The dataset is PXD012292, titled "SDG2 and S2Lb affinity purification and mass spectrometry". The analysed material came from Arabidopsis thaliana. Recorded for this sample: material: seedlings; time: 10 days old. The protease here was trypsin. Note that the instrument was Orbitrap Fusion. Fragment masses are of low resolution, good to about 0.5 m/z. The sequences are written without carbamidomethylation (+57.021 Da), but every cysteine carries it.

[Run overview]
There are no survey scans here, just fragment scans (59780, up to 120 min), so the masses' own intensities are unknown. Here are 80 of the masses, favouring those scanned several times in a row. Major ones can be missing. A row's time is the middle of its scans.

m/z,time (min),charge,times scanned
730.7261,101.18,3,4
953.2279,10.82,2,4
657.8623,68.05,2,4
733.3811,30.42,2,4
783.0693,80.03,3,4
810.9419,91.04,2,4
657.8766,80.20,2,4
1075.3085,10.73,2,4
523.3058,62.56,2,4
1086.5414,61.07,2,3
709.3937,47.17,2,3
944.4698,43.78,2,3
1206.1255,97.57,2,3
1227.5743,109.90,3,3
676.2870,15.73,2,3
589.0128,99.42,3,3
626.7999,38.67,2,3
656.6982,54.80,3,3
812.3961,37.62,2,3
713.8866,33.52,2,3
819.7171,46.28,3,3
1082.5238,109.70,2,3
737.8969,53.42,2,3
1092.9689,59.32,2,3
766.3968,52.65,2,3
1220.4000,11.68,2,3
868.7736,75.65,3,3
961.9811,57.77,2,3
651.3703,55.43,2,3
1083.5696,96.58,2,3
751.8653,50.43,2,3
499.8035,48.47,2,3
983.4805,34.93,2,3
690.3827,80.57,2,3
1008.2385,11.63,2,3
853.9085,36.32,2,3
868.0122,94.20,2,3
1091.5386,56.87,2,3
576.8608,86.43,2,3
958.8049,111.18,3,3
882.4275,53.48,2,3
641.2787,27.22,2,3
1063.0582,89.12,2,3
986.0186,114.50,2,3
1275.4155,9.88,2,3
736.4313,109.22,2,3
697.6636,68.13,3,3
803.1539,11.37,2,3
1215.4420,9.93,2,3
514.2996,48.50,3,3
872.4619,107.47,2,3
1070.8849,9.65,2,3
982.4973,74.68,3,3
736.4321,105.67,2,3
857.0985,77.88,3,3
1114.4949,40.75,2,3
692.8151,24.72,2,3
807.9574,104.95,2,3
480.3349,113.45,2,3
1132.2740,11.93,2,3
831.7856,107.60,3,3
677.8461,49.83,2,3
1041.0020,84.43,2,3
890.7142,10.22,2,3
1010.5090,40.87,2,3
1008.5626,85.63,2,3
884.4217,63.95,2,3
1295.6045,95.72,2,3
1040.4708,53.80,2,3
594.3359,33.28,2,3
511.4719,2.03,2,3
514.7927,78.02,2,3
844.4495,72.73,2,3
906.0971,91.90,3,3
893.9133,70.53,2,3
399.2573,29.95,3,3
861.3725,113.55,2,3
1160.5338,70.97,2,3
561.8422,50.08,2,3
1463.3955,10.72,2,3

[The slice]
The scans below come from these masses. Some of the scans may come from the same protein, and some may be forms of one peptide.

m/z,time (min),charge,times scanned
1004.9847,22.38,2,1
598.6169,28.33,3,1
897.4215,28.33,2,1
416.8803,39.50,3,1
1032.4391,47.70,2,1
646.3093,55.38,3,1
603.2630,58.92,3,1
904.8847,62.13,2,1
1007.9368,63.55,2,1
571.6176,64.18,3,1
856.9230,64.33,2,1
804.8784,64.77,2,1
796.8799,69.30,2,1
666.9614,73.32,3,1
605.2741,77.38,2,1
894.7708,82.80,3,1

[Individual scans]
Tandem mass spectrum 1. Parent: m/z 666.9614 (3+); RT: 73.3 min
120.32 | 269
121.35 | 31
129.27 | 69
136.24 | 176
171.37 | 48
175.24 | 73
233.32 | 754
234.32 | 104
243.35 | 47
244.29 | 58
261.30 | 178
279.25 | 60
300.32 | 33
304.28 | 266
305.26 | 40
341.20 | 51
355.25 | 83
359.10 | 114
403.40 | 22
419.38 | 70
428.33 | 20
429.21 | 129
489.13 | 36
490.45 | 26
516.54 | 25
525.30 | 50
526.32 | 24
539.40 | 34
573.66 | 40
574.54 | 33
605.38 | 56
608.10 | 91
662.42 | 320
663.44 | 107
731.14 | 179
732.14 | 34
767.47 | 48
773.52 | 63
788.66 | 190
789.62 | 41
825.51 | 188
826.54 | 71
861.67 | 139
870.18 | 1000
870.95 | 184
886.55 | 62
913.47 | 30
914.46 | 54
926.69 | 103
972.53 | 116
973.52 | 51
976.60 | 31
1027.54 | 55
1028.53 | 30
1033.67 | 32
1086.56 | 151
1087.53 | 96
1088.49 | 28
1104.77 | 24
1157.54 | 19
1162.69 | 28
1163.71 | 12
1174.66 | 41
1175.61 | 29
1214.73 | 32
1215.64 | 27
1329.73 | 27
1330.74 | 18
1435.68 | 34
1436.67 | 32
First choice: FIYDMDKNFYGWDER
Assignment confidence: very strong
From: Acetyl-coenzyme A carboxylase carboxyl transferase subunit beta, chloroplastic (accD, P56765)
What each peak is:
870.18 → y13²⁺
233.32 → a2
662.42 → y5
120.32 → imm(F)
304.28 → y2
788.66 → y12²⁺
825.51 → y6
731.14 → y11²⁺
261.30 → b2
136.24 → imm(Y)
1086.56 → y8
972.53 → y7
663.44 → y5 13C
926.69 → y14²⁺
1087.53 → y8 13C
608.10 → y9²⁺
175.24 → y1
826.54 → y6 13C
419.38 → y3
605.38 → y4
1027.54 → b8
973.52 → y7 13C
767.47 → b6-H2O
243.35 → b2-H2O
1174.66 → b9
539.40 → b4
1214.73 → y9
1028.53 → b8 13C
1175.61 → b9 13C
1215.64 → y9 13C
1329.73 → y10
1157.54 → b9-NH3
1330.74 → y10 13C

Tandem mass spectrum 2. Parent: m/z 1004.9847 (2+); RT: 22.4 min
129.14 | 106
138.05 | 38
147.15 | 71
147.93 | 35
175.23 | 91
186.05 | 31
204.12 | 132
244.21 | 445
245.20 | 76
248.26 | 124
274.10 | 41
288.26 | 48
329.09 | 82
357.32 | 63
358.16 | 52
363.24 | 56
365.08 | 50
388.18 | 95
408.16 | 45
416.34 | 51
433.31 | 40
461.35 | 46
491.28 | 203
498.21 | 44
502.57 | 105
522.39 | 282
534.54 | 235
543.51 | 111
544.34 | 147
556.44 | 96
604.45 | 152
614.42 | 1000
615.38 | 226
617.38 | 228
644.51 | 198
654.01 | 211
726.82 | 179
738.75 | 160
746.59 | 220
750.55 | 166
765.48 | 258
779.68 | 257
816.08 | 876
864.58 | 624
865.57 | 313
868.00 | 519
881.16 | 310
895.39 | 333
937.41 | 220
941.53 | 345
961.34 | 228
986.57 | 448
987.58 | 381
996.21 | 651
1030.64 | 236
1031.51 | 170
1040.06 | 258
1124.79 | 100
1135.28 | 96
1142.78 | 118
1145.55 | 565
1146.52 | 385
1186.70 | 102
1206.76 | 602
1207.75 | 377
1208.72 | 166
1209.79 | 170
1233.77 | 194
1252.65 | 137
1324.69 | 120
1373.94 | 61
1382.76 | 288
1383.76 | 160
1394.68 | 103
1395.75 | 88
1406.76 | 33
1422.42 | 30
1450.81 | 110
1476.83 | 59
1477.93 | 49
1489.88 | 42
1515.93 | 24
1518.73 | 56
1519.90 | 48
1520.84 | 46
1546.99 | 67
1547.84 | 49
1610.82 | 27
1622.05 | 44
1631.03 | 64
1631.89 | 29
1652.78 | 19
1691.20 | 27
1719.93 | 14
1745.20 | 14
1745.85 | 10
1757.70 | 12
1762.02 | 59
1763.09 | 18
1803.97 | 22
First choice: SKGDNDLHYDPYIKDTK
Assignment confidence: very strong
From: Acetyl-coenzyme A carboxylase carboxyl transferase subunit beta, chloroplastic (accD, P56765)
What each peak is:
996.21 → precursor-H2O²⁺
864.58 → y7
1145.55 → b10
1146.52 → b10 13C
865.57 → y7 13C
1030.64 → b9
617.38 → b6
491.28 → y4
1031.51 → b9 13C
750.55 → y6-NH3
604.45 → y5
248.26 → y2
1142.78 → y9
129.14 → y1-H2O
502.57 → b5
388.18 → b4
147.15 → y1
1762.02 → b15
1518.73 → b13
363.24 → y3
1519.90 → b13 13C
1622.05 → y13
1489.88 → y12-H2O
1763.09 → b15 13C
1719.93 → y14-NH3

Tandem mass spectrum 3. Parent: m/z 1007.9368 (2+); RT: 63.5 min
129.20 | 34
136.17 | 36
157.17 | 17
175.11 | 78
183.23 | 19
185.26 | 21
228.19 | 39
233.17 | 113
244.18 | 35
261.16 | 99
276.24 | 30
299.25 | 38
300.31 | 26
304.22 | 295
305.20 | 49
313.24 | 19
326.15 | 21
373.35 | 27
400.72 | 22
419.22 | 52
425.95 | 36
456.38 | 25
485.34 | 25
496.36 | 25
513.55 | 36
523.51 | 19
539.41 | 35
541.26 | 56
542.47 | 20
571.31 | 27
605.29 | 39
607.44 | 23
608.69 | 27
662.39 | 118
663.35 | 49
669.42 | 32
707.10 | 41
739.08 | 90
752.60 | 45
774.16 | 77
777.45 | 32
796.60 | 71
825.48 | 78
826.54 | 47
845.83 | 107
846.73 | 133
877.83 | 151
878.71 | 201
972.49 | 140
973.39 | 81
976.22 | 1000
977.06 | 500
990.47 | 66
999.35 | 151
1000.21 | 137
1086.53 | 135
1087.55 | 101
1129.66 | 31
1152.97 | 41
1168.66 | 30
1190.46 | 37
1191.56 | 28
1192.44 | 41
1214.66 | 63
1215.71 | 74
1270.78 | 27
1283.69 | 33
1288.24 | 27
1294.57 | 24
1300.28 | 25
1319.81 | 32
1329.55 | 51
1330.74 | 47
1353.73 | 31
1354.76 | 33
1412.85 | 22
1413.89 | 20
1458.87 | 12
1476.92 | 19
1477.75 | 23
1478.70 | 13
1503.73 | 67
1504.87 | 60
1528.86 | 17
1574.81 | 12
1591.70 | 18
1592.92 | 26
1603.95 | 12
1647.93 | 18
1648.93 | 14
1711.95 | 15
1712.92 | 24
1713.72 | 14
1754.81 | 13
Against scan 1, this peptide measures about 16.00 Da heavier. The peaks in common include that scan's y3, y4, y5, y6, y7, y8, y9 and y10. Shifted by that mass, divided by the ion's charge: scan 1's b9 to 1190.46, y11²⁺ to 739.08, y13²⁺ to 877.83.
First choice: FIYDM[Oxidation]DKNFYGWDER
Assignment confidence: very strong
From: Acetyl-coenzyme A carboxylase carboxyl transferase subunit beta, chloroplastic (accD, P56765)
What each peak is:
304.22 → y2
877.83 → y13²⁺
972.49 → y7
1086.53 → y8
662.39 → y5
233.17 → a2
1087.55 → y8 13C
261.16 → b2
739.08 → y11²⁺
973.39 → y7 13C
175.11 → y1
825.48 → y6
1214.66 → y9
419.22 → y3
1329.55 → y10
663.35 → y5 13C
826.54 → y6 13C
1330.74 → y10 13C
605.29 → y4
1190.46 → b9
136.17 → imm(Y)
539.41 → b4
244.18 → b2-NH3
1353.73 → b10
1191.56 → b9 13C
157.17 → y1-H2O
1754.81 → y13

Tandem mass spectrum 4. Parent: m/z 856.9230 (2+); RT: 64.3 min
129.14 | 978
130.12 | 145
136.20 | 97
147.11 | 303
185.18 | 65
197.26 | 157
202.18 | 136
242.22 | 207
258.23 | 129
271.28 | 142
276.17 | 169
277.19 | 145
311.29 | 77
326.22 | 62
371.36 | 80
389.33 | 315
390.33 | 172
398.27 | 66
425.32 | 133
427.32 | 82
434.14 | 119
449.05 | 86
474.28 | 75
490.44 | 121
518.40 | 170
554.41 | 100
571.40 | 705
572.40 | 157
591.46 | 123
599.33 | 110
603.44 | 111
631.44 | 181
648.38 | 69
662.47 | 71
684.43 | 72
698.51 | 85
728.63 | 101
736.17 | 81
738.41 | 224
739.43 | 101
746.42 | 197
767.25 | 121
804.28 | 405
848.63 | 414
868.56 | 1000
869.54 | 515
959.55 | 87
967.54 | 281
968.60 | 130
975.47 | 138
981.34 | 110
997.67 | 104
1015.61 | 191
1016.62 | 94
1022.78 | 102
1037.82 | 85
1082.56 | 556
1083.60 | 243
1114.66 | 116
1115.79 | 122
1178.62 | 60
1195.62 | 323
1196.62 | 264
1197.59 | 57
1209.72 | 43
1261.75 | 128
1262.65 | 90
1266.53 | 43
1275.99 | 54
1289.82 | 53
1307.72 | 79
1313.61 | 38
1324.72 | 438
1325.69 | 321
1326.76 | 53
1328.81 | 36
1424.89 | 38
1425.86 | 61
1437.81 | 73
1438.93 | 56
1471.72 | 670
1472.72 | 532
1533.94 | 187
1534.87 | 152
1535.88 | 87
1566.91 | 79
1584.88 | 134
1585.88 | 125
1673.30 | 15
First choice: KIFEIDNDFSDLEK
Assignment confidence: very strong
From: Acetyl-coenzyme A carboxylase carboxyl transferase subunit beta, chloroplastic (accD, P56765)
What each peak is:
129.14 → y1-H2O
1471.72 → y12
1082.56 → y9
1472.72 → y12 13C
1324.72 → y11 or b11
1195.62 → y10
389.33 → y3 or b3
147.11 → y1
967.54 → y8
1196.62 → y10 13C
1083.60 → y9 13C
738.41 → y6
242.22 → b2
746.42 → b6
631.44 → b5
518.40 → b4
276.17 → y2
975.47 → b8
1584.88 → y13
968.60 → y8 13C
258.23 → y2-H2O
1585.88 → y13 13C
591.46 → y5
490.44 → a4
603.44 → a5
739.43 → y6 13C
427.32 → y7²⁺
1437.81 → b12
1178.62 → y10-NH3
1438.93 → b12 13C
1209.72 → b10

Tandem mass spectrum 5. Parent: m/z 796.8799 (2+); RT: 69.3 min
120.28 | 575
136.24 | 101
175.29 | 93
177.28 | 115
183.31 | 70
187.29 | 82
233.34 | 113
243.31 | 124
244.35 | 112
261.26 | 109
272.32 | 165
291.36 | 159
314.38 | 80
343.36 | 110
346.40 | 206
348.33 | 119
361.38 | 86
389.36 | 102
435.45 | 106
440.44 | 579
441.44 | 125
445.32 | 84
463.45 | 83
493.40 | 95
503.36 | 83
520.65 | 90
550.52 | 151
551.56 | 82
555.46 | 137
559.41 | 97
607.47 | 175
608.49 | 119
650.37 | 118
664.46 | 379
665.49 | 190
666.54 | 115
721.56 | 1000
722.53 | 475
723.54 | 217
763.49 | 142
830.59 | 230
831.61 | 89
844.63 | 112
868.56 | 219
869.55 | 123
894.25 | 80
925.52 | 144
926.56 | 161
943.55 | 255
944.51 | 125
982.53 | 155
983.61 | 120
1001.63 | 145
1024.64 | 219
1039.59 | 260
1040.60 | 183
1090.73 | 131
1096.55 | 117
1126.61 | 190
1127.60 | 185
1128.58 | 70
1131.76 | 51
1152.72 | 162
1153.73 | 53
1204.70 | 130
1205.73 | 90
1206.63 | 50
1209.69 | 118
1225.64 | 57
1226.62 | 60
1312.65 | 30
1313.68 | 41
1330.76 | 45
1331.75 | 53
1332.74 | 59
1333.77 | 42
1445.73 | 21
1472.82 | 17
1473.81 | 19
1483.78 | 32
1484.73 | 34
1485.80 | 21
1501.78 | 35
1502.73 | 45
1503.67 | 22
First choice: MEQNFLQFDPAPR
Assignment confidence: very strong
From: Serine/threonine-protein phosphatase PP2A-1 catalytic subunit (PP2A1, Q07099) (or a close relative)
What each peak is:
440.44 → y4
120.28 → imm(F)
943.55 → y8
830.59 → y7
272.32 → y2
926.56 → y8-NH3
763.49 → b6
555.46 → y5
1090.73 → y9
1204.70 → y10
944.51 → y8 13C
441.44 → y4 13C
243.31 → b2-H2O
650.37 → b5
233.34 → a2
343.36 → y3
261.26 → b2
389.36 → b3
175.29 → y1
1205.73 → y10 13C
831.61 → y7 13C
361.38 → a3
503.36 → b4
1332.74 → y11
1333.77 → y11 13C

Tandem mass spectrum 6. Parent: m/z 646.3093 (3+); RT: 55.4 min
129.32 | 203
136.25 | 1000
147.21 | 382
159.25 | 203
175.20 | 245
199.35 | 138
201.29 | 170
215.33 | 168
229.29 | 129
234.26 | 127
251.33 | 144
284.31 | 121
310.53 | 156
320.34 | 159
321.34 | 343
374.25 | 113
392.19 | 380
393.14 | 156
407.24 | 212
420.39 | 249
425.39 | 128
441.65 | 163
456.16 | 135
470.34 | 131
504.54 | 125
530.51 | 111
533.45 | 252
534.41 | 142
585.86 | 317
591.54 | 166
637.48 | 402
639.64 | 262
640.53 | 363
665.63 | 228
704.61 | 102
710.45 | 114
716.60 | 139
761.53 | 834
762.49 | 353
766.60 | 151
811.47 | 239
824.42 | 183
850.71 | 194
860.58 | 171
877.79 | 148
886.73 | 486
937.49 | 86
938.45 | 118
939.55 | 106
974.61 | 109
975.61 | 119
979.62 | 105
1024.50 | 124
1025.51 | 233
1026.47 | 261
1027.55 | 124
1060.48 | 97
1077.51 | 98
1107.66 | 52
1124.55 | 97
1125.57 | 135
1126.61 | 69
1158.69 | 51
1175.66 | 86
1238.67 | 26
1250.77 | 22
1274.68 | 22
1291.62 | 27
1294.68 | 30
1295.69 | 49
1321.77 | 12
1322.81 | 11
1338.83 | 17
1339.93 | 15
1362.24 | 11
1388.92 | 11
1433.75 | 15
First choice: SSYSSSYSNNVDLLVSSK
Assignment confidence: very strong
From: Acetyl-coenzyme A carboxylase carboxyl transferase subunit beta, chloroplastic (accD, P56765)
What each peak is:
136.25 → imm(Y)
761.53 → y7
637.48 → b12-H2O²⁺
147.21 → y1
640.53 → precursor-H2O³⁺
321.34 → y3
533.45 → y5
420.39 → y4
175.20 → b2
407.24 → b4-H2O
860.58 → y8
425.39 → b4 or b8²⁺
234.26 → y2
530.51 → b10-H2O²⁺
974.61 → y9
704.61 → y13-H2O²⁺
1077.51 → b10
1060.48 → b10-NH3
1175.66 → y11
1291.62 → b12
1274.68 → b12-NH3
1338.83 → y12
1339.93 → y12 13C

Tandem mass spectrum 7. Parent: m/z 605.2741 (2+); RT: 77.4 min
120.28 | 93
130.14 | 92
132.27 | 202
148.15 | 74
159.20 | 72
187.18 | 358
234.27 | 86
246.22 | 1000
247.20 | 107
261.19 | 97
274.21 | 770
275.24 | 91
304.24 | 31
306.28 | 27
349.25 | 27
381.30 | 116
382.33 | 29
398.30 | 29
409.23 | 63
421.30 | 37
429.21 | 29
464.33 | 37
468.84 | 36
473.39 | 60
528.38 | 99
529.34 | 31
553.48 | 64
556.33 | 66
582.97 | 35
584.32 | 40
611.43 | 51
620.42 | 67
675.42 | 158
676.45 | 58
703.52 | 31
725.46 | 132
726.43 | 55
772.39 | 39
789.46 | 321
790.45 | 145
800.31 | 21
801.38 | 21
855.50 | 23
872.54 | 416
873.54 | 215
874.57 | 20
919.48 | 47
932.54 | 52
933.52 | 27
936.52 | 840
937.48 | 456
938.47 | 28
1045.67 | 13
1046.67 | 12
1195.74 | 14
First choice: SWFNFM[Oxidation]FSK
Assignment confidence: very strong
From: Acetyl-coenzyme A carboxylase carboxyl transferase subunit beta, chloroplastic (accD, P56765)
What each peak is:
246.22 → a2
936.52 → y7
274.21 → b2
937.48 → y7 13C
789.46 → y6
675.42 → y5
790.45 → y6 13C
381.30 → y3
528.38 → y4
120.28 → imm(F)
130.14 → y1-NH3
234.27 → y2
159.20 → imm(W)
676.45 → y5 13C
919.48 → y7-NH3
772.39 → y6-NH3
421.30 → b3
468.84 → y7²⁺
529.34 → y4 13C
382.33 → y3 13C

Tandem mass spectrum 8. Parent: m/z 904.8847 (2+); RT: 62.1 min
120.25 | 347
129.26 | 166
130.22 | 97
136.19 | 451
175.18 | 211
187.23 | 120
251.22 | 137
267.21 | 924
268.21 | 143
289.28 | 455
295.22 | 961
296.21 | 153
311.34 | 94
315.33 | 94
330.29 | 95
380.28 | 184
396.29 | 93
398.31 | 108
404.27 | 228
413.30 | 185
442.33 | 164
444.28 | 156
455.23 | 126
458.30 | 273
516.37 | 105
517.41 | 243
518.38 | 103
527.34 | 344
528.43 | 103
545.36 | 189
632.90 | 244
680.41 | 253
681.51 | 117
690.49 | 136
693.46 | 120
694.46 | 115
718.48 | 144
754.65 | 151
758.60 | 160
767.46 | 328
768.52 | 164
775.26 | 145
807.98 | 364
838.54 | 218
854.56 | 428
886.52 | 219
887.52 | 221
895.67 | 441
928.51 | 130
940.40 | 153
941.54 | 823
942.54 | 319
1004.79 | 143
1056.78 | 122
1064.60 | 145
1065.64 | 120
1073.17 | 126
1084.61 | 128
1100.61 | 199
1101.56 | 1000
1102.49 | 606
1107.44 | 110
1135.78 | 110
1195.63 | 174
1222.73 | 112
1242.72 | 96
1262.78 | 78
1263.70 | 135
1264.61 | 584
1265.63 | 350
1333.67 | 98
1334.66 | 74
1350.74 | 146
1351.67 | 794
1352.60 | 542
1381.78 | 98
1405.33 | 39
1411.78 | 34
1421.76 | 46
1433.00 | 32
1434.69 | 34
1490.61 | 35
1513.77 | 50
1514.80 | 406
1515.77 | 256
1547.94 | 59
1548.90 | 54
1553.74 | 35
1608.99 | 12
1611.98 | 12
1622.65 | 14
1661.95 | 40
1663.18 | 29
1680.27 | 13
First choice: FFYSYCSSSYLN[Deamidated]NR
Assignment confidence: strong
From: Acetyl-coenzyme A carboxylase carboxyl transferase subunit beta, chloroplastic (accD, P56765)
What each peak is:
1101.56 → y9
295.22 → b2
267.21 → a2
941.54 → y8
1351.67 → y11
1102.49 → y9 13C
1264.61 → y10
1352.60 → y11 13C
289.28 → y2
136.19 → imm(Y)
895.67 → precursor-H2O²⁺
854.56 → y7
1514.80 → y12
1265.63 → y10 13C
527.34 → b4-H2O
767.46 → y6
942.54 → y8 13C
458.30 → b3
1515.77 → y12 13C
680.41 → y5
632.90 → y10²⁺
517.41 → y4
404.27 → y3
175.18 → y1
545.36 → b4
768.52 → y6 13C
690.49 → b5-H2O
681.51 → y5 13C
528.43 → b4-H2O 13C
518.38 → y4 13C
1333.67 → y11-H2O
1661.95 → y13

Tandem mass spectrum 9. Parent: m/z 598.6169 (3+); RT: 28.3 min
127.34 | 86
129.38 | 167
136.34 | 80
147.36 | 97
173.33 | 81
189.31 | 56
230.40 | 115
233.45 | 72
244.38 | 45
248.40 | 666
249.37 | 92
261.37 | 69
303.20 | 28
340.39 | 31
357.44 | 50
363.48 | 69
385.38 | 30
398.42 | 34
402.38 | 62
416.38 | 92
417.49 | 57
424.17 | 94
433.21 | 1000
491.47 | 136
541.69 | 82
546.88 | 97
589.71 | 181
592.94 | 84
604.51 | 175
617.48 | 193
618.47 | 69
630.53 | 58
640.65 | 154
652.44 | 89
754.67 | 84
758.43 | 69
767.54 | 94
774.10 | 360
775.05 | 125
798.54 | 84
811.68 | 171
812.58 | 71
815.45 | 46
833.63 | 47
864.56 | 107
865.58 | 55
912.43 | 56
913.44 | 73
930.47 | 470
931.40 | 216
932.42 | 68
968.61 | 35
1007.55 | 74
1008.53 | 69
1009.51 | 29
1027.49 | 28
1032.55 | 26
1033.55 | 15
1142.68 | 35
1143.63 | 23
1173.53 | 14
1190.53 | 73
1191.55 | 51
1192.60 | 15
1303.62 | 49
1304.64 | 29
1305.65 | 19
Compared with scan 2, this peptide measures about 215.13 Da lighter. Shared peaks include scan 2's y1, y2, y4, y5, y7 and y9. Shifted by that mass: that scan's b6 to 402.38 (b4 here), b9 to 815.45 (b7 here), b10 to 930.47 (b8 here), b13 to 1303.62 (b11 here).
First choice: GDNDLHYDPYIKDTK
Assignment confidence: very strong
From: Acetyl-coenzyme A carboxylase carboxyl transferase subunit beta, chloroplastic (accD, P56765)
What each peak is:
433.21 → y7²⁺
248.40 → y2
930.47 → b8
774.10 → b13²⁺
931.40 → b8 13C
604.51 → y5
811.68 → y13²⁺
640.65 → y10²⁺
491.47 → y4
864.56 → y7
147.36 → y1
767.54 → y6
652.44 → b6 or b11²⁺
592.94 → precursor-H2O³⁺
754.67 → y12²⁺
541.69 → y13³⁺
136.34 → imm(Y)
913.44 → b8-NH3
1190.53 → b10
402.38 → b4
912.43 → b8-H2O
865.58 → y7 13C
1191.55 → b10 13C
1303.62 → b11
815.45 → b7
1142.68 → y9
1304.64 → b11 13C
1027.49 → b9
1143.63 → y9 13C

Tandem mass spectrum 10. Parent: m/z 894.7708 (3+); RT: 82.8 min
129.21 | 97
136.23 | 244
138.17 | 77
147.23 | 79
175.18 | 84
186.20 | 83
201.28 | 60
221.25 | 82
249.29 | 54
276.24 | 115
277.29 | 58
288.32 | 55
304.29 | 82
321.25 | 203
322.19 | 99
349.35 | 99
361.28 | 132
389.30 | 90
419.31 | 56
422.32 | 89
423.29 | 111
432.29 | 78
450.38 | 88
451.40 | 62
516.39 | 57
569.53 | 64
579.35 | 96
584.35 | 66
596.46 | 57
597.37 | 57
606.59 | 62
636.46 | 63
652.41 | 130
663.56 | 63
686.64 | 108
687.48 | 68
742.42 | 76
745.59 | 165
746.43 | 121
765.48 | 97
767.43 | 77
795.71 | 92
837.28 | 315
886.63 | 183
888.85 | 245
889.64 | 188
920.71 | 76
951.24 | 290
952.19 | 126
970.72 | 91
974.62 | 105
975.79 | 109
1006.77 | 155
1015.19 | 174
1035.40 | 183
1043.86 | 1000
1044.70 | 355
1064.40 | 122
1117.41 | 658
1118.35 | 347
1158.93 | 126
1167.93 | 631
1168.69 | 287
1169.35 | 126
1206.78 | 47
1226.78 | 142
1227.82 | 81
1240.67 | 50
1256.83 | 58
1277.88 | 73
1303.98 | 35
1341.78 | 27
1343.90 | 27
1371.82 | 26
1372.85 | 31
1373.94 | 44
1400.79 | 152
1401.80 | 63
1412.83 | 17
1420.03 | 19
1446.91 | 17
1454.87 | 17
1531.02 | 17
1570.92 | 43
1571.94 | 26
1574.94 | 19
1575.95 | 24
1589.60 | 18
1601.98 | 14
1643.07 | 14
First choice: GAGYTFGQDIATQFNHNN[Deamidated]GLSLISR
Assignment confidence: strong
Competing matches: GAGYTFGQDIATQFNHN[Deamidated]NGLSLISR (very weak)
From: Serine/threonine-protein phosphatase PP2A-1 catalytic subunit (PP2A1, Q07099)
What each peak is (best match):
1043.86 → y19²⁺
1117.41 → y20²⁺
1167.93 → y21²⁺
837.28 → y15²⁺
951.24 → y17²⁺
888.85 → precursor-H2O³⁺
136.23 → imm(Y)
321.25 → a4
1015.19 → y18²⁺
745.59 → y7
1064.40 → b11-NH3
686.64 → y12²⁺
974.62 → y9
349.35 → b4
129.21 → b2
579.35 → b6-H2O
450.38 → b5
175.18 → y1
186.20 → b3
432.29 → b5-H2O
1277.88 → y23²⁺
597.37 → b6
288.32 → y5²⁺
1372.85 → y12
1601.98 → y14

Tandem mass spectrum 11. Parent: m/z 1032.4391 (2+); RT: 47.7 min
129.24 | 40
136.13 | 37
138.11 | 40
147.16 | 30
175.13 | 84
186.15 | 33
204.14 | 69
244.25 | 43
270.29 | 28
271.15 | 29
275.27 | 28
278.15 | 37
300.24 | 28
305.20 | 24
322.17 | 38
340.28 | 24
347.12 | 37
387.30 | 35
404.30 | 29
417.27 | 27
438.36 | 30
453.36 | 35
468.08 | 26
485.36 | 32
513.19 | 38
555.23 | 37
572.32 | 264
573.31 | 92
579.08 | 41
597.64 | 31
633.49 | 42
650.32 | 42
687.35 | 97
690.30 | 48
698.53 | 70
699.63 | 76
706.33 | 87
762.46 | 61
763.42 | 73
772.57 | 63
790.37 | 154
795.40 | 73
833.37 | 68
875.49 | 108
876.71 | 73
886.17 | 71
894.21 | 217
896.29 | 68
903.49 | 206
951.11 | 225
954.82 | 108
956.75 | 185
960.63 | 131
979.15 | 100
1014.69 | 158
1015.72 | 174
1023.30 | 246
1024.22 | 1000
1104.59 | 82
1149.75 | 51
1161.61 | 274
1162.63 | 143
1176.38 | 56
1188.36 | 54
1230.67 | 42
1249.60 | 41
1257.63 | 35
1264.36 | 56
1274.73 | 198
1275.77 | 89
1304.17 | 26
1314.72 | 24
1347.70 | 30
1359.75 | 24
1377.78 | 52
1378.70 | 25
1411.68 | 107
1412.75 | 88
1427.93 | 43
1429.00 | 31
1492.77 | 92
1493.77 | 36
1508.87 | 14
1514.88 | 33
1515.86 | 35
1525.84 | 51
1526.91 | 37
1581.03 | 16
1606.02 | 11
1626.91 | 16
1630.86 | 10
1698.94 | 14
First choice: YNCTNHINSCIDSYFR
Assignment confidence: very strong
From: Acetyl-coenzyme A carboxylase carboxyl transferase subunit beta, chloroplastic (accD, P56765)
What each peak is:
1161.61 → y9
572.32 → y4
1023.30 → precursor-H2O²⁺
951.11 → y15²⁺
894.21 → y14²⁺
903.49 → b7
1274.73 → y10
790.37 → b6
1162.63 → y9 13C
960.63 → y7
875.49 → a7
1411.68 → y11
687.35 → y5
573.31 → y4 13C
1492.77 → b12
1275.77 → y10 13C
1412.75 → y11 13C
706.33 → y11²⁺
175.13 → y1
1104.59 → b9
763.42 → y12²⁺
762.46 → a6
1377.78 → b11
1525.84 → y12
322.17 → y2
278.15 → b2
1526.91 → y12 13C
1493.77 → b12 13C
1257.63 → y10-NH3
485.36 → y3
438.36 → b3
1378.70 → b11 13C
305.20 → y2-NH3
1359.75 → b11-H2O
1626.91 → y13

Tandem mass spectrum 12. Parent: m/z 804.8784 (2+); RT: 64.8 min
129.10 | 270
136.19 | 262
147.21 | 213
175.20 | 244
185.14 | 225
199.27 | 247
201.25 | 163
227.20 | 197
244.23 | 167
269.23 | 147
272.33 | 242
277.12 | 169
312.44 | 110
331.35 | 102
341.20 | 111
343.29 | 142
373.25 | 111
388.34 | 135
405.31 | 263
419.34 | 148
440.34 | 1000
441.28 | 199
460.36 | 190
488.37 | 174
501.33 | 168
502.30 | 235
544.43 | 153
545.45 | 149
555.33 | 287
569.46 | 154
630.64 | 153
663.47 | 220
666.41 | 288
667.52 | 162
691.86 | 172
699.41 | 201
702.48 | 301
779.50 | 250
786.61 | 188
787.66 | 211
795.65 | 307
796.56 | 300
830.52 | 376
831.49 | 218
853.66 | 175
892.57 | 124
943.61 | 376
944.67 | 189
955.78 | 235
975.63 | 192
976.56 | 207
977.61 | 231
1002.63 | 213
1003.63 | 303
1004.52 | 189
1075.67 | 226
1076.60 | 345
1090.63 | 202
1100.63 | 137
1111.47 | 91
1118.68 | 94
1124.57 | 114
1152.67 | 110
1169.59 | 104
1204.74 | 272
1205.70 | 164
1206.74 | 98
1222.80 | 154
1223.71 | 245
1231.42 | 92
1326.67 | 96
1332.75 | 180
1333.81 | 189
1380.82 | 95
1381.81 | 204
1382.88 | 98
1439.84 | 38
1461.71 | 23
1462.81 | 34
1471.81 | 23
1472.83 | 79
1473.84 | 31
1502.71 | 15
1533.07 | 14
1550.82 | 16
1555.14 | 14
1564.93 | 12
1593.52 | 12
Against scan 5, this peptide measures about 16.00 Da heavier. The peaks in common include that scan's y3, y4, y5, y7, y8, y9, y10 and y11. Moved by the same mass: that scan's b2 to 277.12, b3 to 405.31, b5 to 666.41, b6 to 779.50.
First choice: M[Oxidation]EQNFLQFDPAPR
Assignment confidence: very strong
From: Serine/threonine-protein phosphatase PP2A-1 catalytic subunit (PP2A1, Q07099) (or a close relative)
What each peak is:
440.34 → y4
943.61 → y8
830.52 → y7
795.65 → precursor-H2O²⁺
702.48 → y6
666.41 → b5
555.33 → y5
1204.74 → y10
405.31 → b3
779.50 → b6
175.20 → y1
272.33 → y2
502.30 → b4-NH3
831.49 → y7 13C
1090.63 → y9
441.28 → y4 13C
1333.81 → y11 13C
944.67 → y8 13C
1332.75 → y11
277.12 → b2
501.33 → b4-H2O
1205.70 → y10 13C
667.52 → b5 13C
343.29 → y3
1152.67 → b9-NH3
1169.59 → b9
1461.71 → y12

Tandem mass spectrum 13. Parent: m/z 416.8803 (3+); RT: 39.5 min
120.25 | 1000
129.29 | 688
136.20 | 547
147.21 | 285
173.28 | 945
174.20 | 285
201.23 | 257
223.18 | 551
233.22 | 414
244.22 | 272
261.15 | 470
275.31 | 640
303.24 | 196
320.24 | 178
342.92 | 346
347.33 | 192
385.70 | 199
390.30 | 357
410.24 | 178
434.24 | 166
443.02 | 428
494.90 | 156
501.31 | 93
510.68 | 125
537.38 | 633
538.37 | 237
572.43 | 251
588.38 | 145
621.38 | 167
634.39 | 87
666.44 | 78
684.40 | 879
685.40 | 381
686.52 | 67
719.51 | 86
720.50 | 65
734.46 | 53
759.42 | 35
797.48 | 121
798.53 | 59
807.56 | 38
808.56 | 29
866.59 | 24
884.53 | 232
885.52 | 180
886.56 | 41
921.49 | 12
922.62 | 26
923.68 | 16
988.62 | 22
First choice: NSYSIFFDKK
Assignment confidence: very strong
From: Acetyl-coenzyme A carboxylase carboxyl transferase subunit beta, chloroplastic (accD, P56765)
What each peak is:
120.25 → imm(F)
684.40 → y5
275.31 → y2
537.38 → y4
136.20 → imm(Y)
443.02 → y7²⁺
685.40 → y5 13C
390.30 → y3
342.92 → y5²⁺
147.21 → y1
538.37 → y4 13C
884.53 → y7
434.24 → b4-H2O
797.48 → y6
666.44 → y5-H2O
798.53 → y6 13C
866.59 → y7-H2O

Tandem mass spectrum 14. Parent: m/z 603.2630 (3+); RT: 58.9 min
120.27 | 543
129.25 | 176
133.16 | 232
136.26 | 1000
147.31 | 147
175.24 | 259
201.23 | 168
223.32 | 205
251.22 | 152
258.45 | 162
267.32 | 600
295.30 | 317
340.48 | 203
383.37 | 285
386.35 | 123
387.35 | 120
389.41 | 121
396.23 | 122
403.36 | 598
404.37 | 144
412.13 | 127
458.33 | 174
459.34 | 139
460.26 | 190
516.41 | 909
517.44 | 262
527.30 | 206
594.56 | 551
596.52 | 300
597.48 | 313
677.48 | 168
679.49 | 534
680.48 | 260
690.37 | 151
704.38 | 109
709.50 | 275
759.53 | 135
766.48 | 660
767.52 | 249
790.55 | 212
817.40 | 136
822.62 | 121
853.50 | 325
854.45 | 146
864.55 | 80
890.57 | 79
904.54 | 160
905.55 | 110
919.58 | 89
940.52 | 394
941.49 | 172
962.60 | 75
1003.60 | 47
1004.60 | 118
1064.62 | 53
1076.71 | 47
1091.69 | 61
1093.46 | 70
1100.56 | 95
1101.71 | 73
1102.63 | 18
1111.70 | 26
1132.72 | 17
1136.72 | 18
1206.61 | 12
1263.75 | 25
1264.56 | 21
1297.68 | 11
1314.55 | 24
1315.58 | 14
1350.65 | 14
Against scan 8, this peptide measures about 0.99 Da lighter. The peaks in common include scan 8's b2, b3 and y1.
First choice: FFYSYCSSSYLNNR
Assignment confidence: very strong
From: Acetyl-coenzyme A carboxylase carboxyl transferase subunit beta, chloroplastic (accD, P56765)
What each peak is:
136.26 → imm(Y)
516.41 → y4
766.48 → y6
267.32 → a2
403.36 → y3
120.27 → imm(F)
679.49 → y5
940.52 → y8
853.50 → y7
295.30 → b2
597.48 → precursor-H2O³⁺
517.44 → y4 13C
680.48 → y5 13C
175.24 → y1
767.52 → y6 13C
527.30 → b4-H2O
340.48 → y5²⁺
458.33 → b3
941.49 → y8 13C
690.37 → b5-H2O
854.45 → y7 13C
404.37 → y3 13C
817.40 → b13²⁺
386.35 → y3-NH3
1100.56 → y9
1101.71 → y9 13C
1263.75 → y10
1264.56 → y10 13C
1350.65 → y11

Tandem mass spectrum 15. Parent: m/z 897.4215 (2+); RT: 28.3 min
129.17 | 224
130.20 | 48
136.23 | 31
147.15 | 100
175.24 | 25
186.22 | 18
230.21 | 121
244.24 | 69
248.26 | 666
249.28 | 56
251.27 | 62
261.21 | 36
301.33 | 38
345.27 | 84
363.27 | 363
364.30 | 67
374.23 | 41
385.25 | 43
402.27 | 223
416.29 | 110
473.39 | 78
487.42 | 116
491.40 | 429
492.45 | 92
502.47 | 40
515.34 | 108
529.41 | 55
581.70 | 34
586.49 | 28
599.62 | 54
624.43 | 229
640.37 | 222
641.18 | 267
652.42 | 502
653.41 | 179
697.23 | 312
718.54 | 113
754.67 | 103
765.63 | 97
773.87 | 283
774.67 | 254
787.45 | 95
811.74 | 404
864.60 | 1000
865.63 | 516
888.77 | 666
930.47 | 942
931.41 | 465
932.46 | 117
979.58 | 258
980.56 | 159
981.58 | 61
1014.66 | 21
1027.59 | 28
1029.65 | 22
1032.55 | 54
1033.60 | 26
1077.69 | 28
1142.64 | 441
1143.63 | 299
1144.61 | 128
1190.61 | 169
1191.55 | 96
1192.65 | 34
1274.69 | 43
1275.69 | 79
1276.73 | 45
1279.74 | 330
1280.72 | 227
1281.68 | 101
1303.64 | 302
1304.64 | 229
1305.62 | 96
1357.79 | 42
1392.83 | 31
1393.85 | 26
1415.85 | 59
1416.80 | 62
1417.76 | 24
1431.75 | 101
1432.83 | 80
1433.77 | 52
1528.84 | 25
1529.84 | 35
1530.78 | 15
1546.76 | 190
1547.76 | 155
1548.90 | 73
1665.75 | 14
The same neutral mass as scan 9, at another charge and at about the same time. Recurring here: scan 9's y1, y2, y4, y7, y9, y10²⁺, y12²⁺ and y13²⁺.
First choice: GDNDLHYDPYIKDTK
Assignment confidence: very strong
From: Acetyl-coenzyme A carboxylase carboxyl transferase subunit beta, chloroplastic (accD, P56765)
What each peak is:
864.60 → y7
930.47 → b8
248.26 → y2
888.77 → precursor-H2O²⁺
865.63 → y7 13C
652.42 → b6
931.41 → b8 13C
1142.64 → y9
491.40 → y4
811.74 → y13²⁺
363.27 → y3
1279.74 → y10
697.23 → y11²⁺
1303.64 → b11
1143.63 → y9 13C
773.87 → b13²⁺
979.58 → y8
1304.64 → b11 13C
624.43 → a6
1280.72 → y10 13C
129.17 → y1-H2O
402.27 → b4
640.37 → y10²⁺
1546.76 → b13
653.41 → b6 13C
1190.61 → b10
980.56 → y8 13C
1547.76 → b13 13C
230.21 → y2-H2O
487.42 → a5
515.34 → b5
754.67 → y12²⁺
1431.75 → b12
147.15 → y1
1191.55 → b10 13C
787.45 → a7
492.45 → y4 13C
345.27 → y3-H2O
1432.83 → b12 13C
1275.69 → a11
473.39 → y4-H2O
364.30 → y3 13C
385.25 → b4-NH3
374.23 → a4
1529.84 → b13-NH3
136.23 → imm(Y)
1392.83 → y11
586.49 → y5-H2O
1027.59 → b9
1393.85 → y11 13C
1528.84 → b13-H2O
1530.78 → b13-NH3 13C

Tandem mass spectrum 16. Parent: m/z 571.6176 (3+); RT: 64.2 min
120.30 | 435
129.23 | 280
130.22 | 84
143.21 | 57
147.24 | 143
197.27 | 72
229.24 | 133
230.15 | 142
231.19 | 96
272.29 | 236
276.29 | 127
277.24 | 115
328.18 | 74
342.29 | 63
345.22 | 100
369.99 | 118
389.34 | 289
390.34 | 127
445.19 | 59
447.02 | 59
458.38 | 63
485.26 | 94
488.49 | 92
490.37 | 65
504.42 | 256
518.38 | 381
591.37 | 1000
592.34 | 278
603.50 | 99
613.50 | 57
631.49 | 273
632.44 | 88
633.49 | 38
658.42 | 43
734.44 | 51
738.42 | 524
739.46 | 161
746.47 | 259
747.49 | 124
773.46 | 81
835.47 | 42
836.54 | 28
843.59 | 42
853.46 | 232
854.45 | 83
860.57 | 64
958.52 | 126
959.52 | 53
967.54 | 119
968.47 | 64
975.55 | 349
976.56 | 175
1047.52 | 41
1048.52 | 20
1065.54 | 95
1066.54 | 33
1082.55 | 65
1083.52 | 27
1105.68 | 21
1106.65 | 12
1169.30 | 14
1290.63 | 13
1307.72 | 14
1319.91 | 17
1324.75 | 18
The same neutral mass as scan 4, in a different charge state and at about the same time. Shared peaks include that scan's b6, b8, y1, y2, y5, y6, y8 and y9.
First choice: KIFEIDNDFSDLEK
Assignment confidence: very strong
From: Acetyl-coenzyme A carboxylase carboxyl transferase subunit beta, chloroplastic (accD, P56765)
What each peak is:
591.37 → y5
738.42 → y6
120.30 → imm(F)
518.38 → b4
975.55 → b8
389.34 → y3 or b3
129.23 → y1-H2O
592.34 → y5 13C
631.49 → b5
746.47 → b6
504.42 → y4
853.46 → y7
976.56 → b8 13C
739.46 → y6 13C
147.24 → y1
276.29 → y2
958.52 → b8-NH3
747.49 → b6 13C
967.54 → y8
369.99 → y6²⁺
603.50 → a5
1065.54 → y9-NH3
488.49 → b8²⁺
632.44 → b5 13C
854.45 → y7 13C
1082.55 → y9
490.37 → a4
860.57 → b7
968.47 → y8 13C
613.50 → b5-H2O
959.52 → b8-NH3 13C
843.59 → b7-NH3
835.47 → y7-H2O
1066.54 → y9-NH3 13C
836.54 → y7-H2O 13C
1083.52 → y9 13C
1105.68 → b9-NH3
1106.65 → b9-NH3 13C

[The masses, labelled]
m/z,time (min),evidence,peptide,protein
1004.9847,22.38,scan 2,SKGDNDLHYDPYIKDTK,accD
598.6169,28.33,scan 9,GDNDLHYDPYIKDTK,accD
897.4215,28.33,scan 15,GDNDLHYDPYIKDTK,accD
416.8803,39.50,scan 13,NSYSIFFDKK,accD
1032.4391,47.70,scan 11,YNCTNHINSCIDSYFR,accD
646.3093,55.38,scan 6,SSYSSSYSNNVDLLVSSK,accD
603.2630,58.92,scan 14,FFYSYCSSSYLNNR,accD
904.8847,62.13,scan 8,FFYSYCSSSYLN[Deamidated]NR,accD
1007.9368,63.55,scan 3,FIYDM[Oxidation]DKNFYGWDER,accD
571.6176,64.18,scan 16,KIFEIDNDFSDLEK,accD
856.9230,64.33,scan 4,KIFEIDNDFSDLEK,accD
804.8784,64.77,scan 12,M[Oxidation]EQNFLQFDPAPR,PP2A1 (or a close relative)
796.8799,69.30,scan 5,MEQNFLQFDPAPR,PP2A1 (or a close relative)
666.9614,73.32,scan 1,FIYDMDKNFYGWDER,accD
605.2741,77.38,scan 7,SWFNFM[Oxidation]FSK,accD
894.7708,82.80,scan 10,GAGYTFGQDIATQFNHNN[Deamidated]GLSLISR (site uncertain),PP2A1

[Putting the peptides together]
- Scans 1, 2, 3, 4, 6, 7, 8, 9, 11, 13, 14, 15 and 16: 9 peptides of Acetyl-coenzyme A carboxylase carboxyl transferase subunit beta, chloroplastic (accD, P56765). These scans cover residues 4-12, 41-73, 92-101 and 103-163 of its 488 residues.
- Scans 5, 10 and 12: 2 peptides of Serine/threonine-protein phosphatase PP2A-1 catalytic subunit (PP2A1, Q07099). These scans cover residues 212-236 and 279-291 of its 306 residues. 1 of the peptides could also come from a close relative.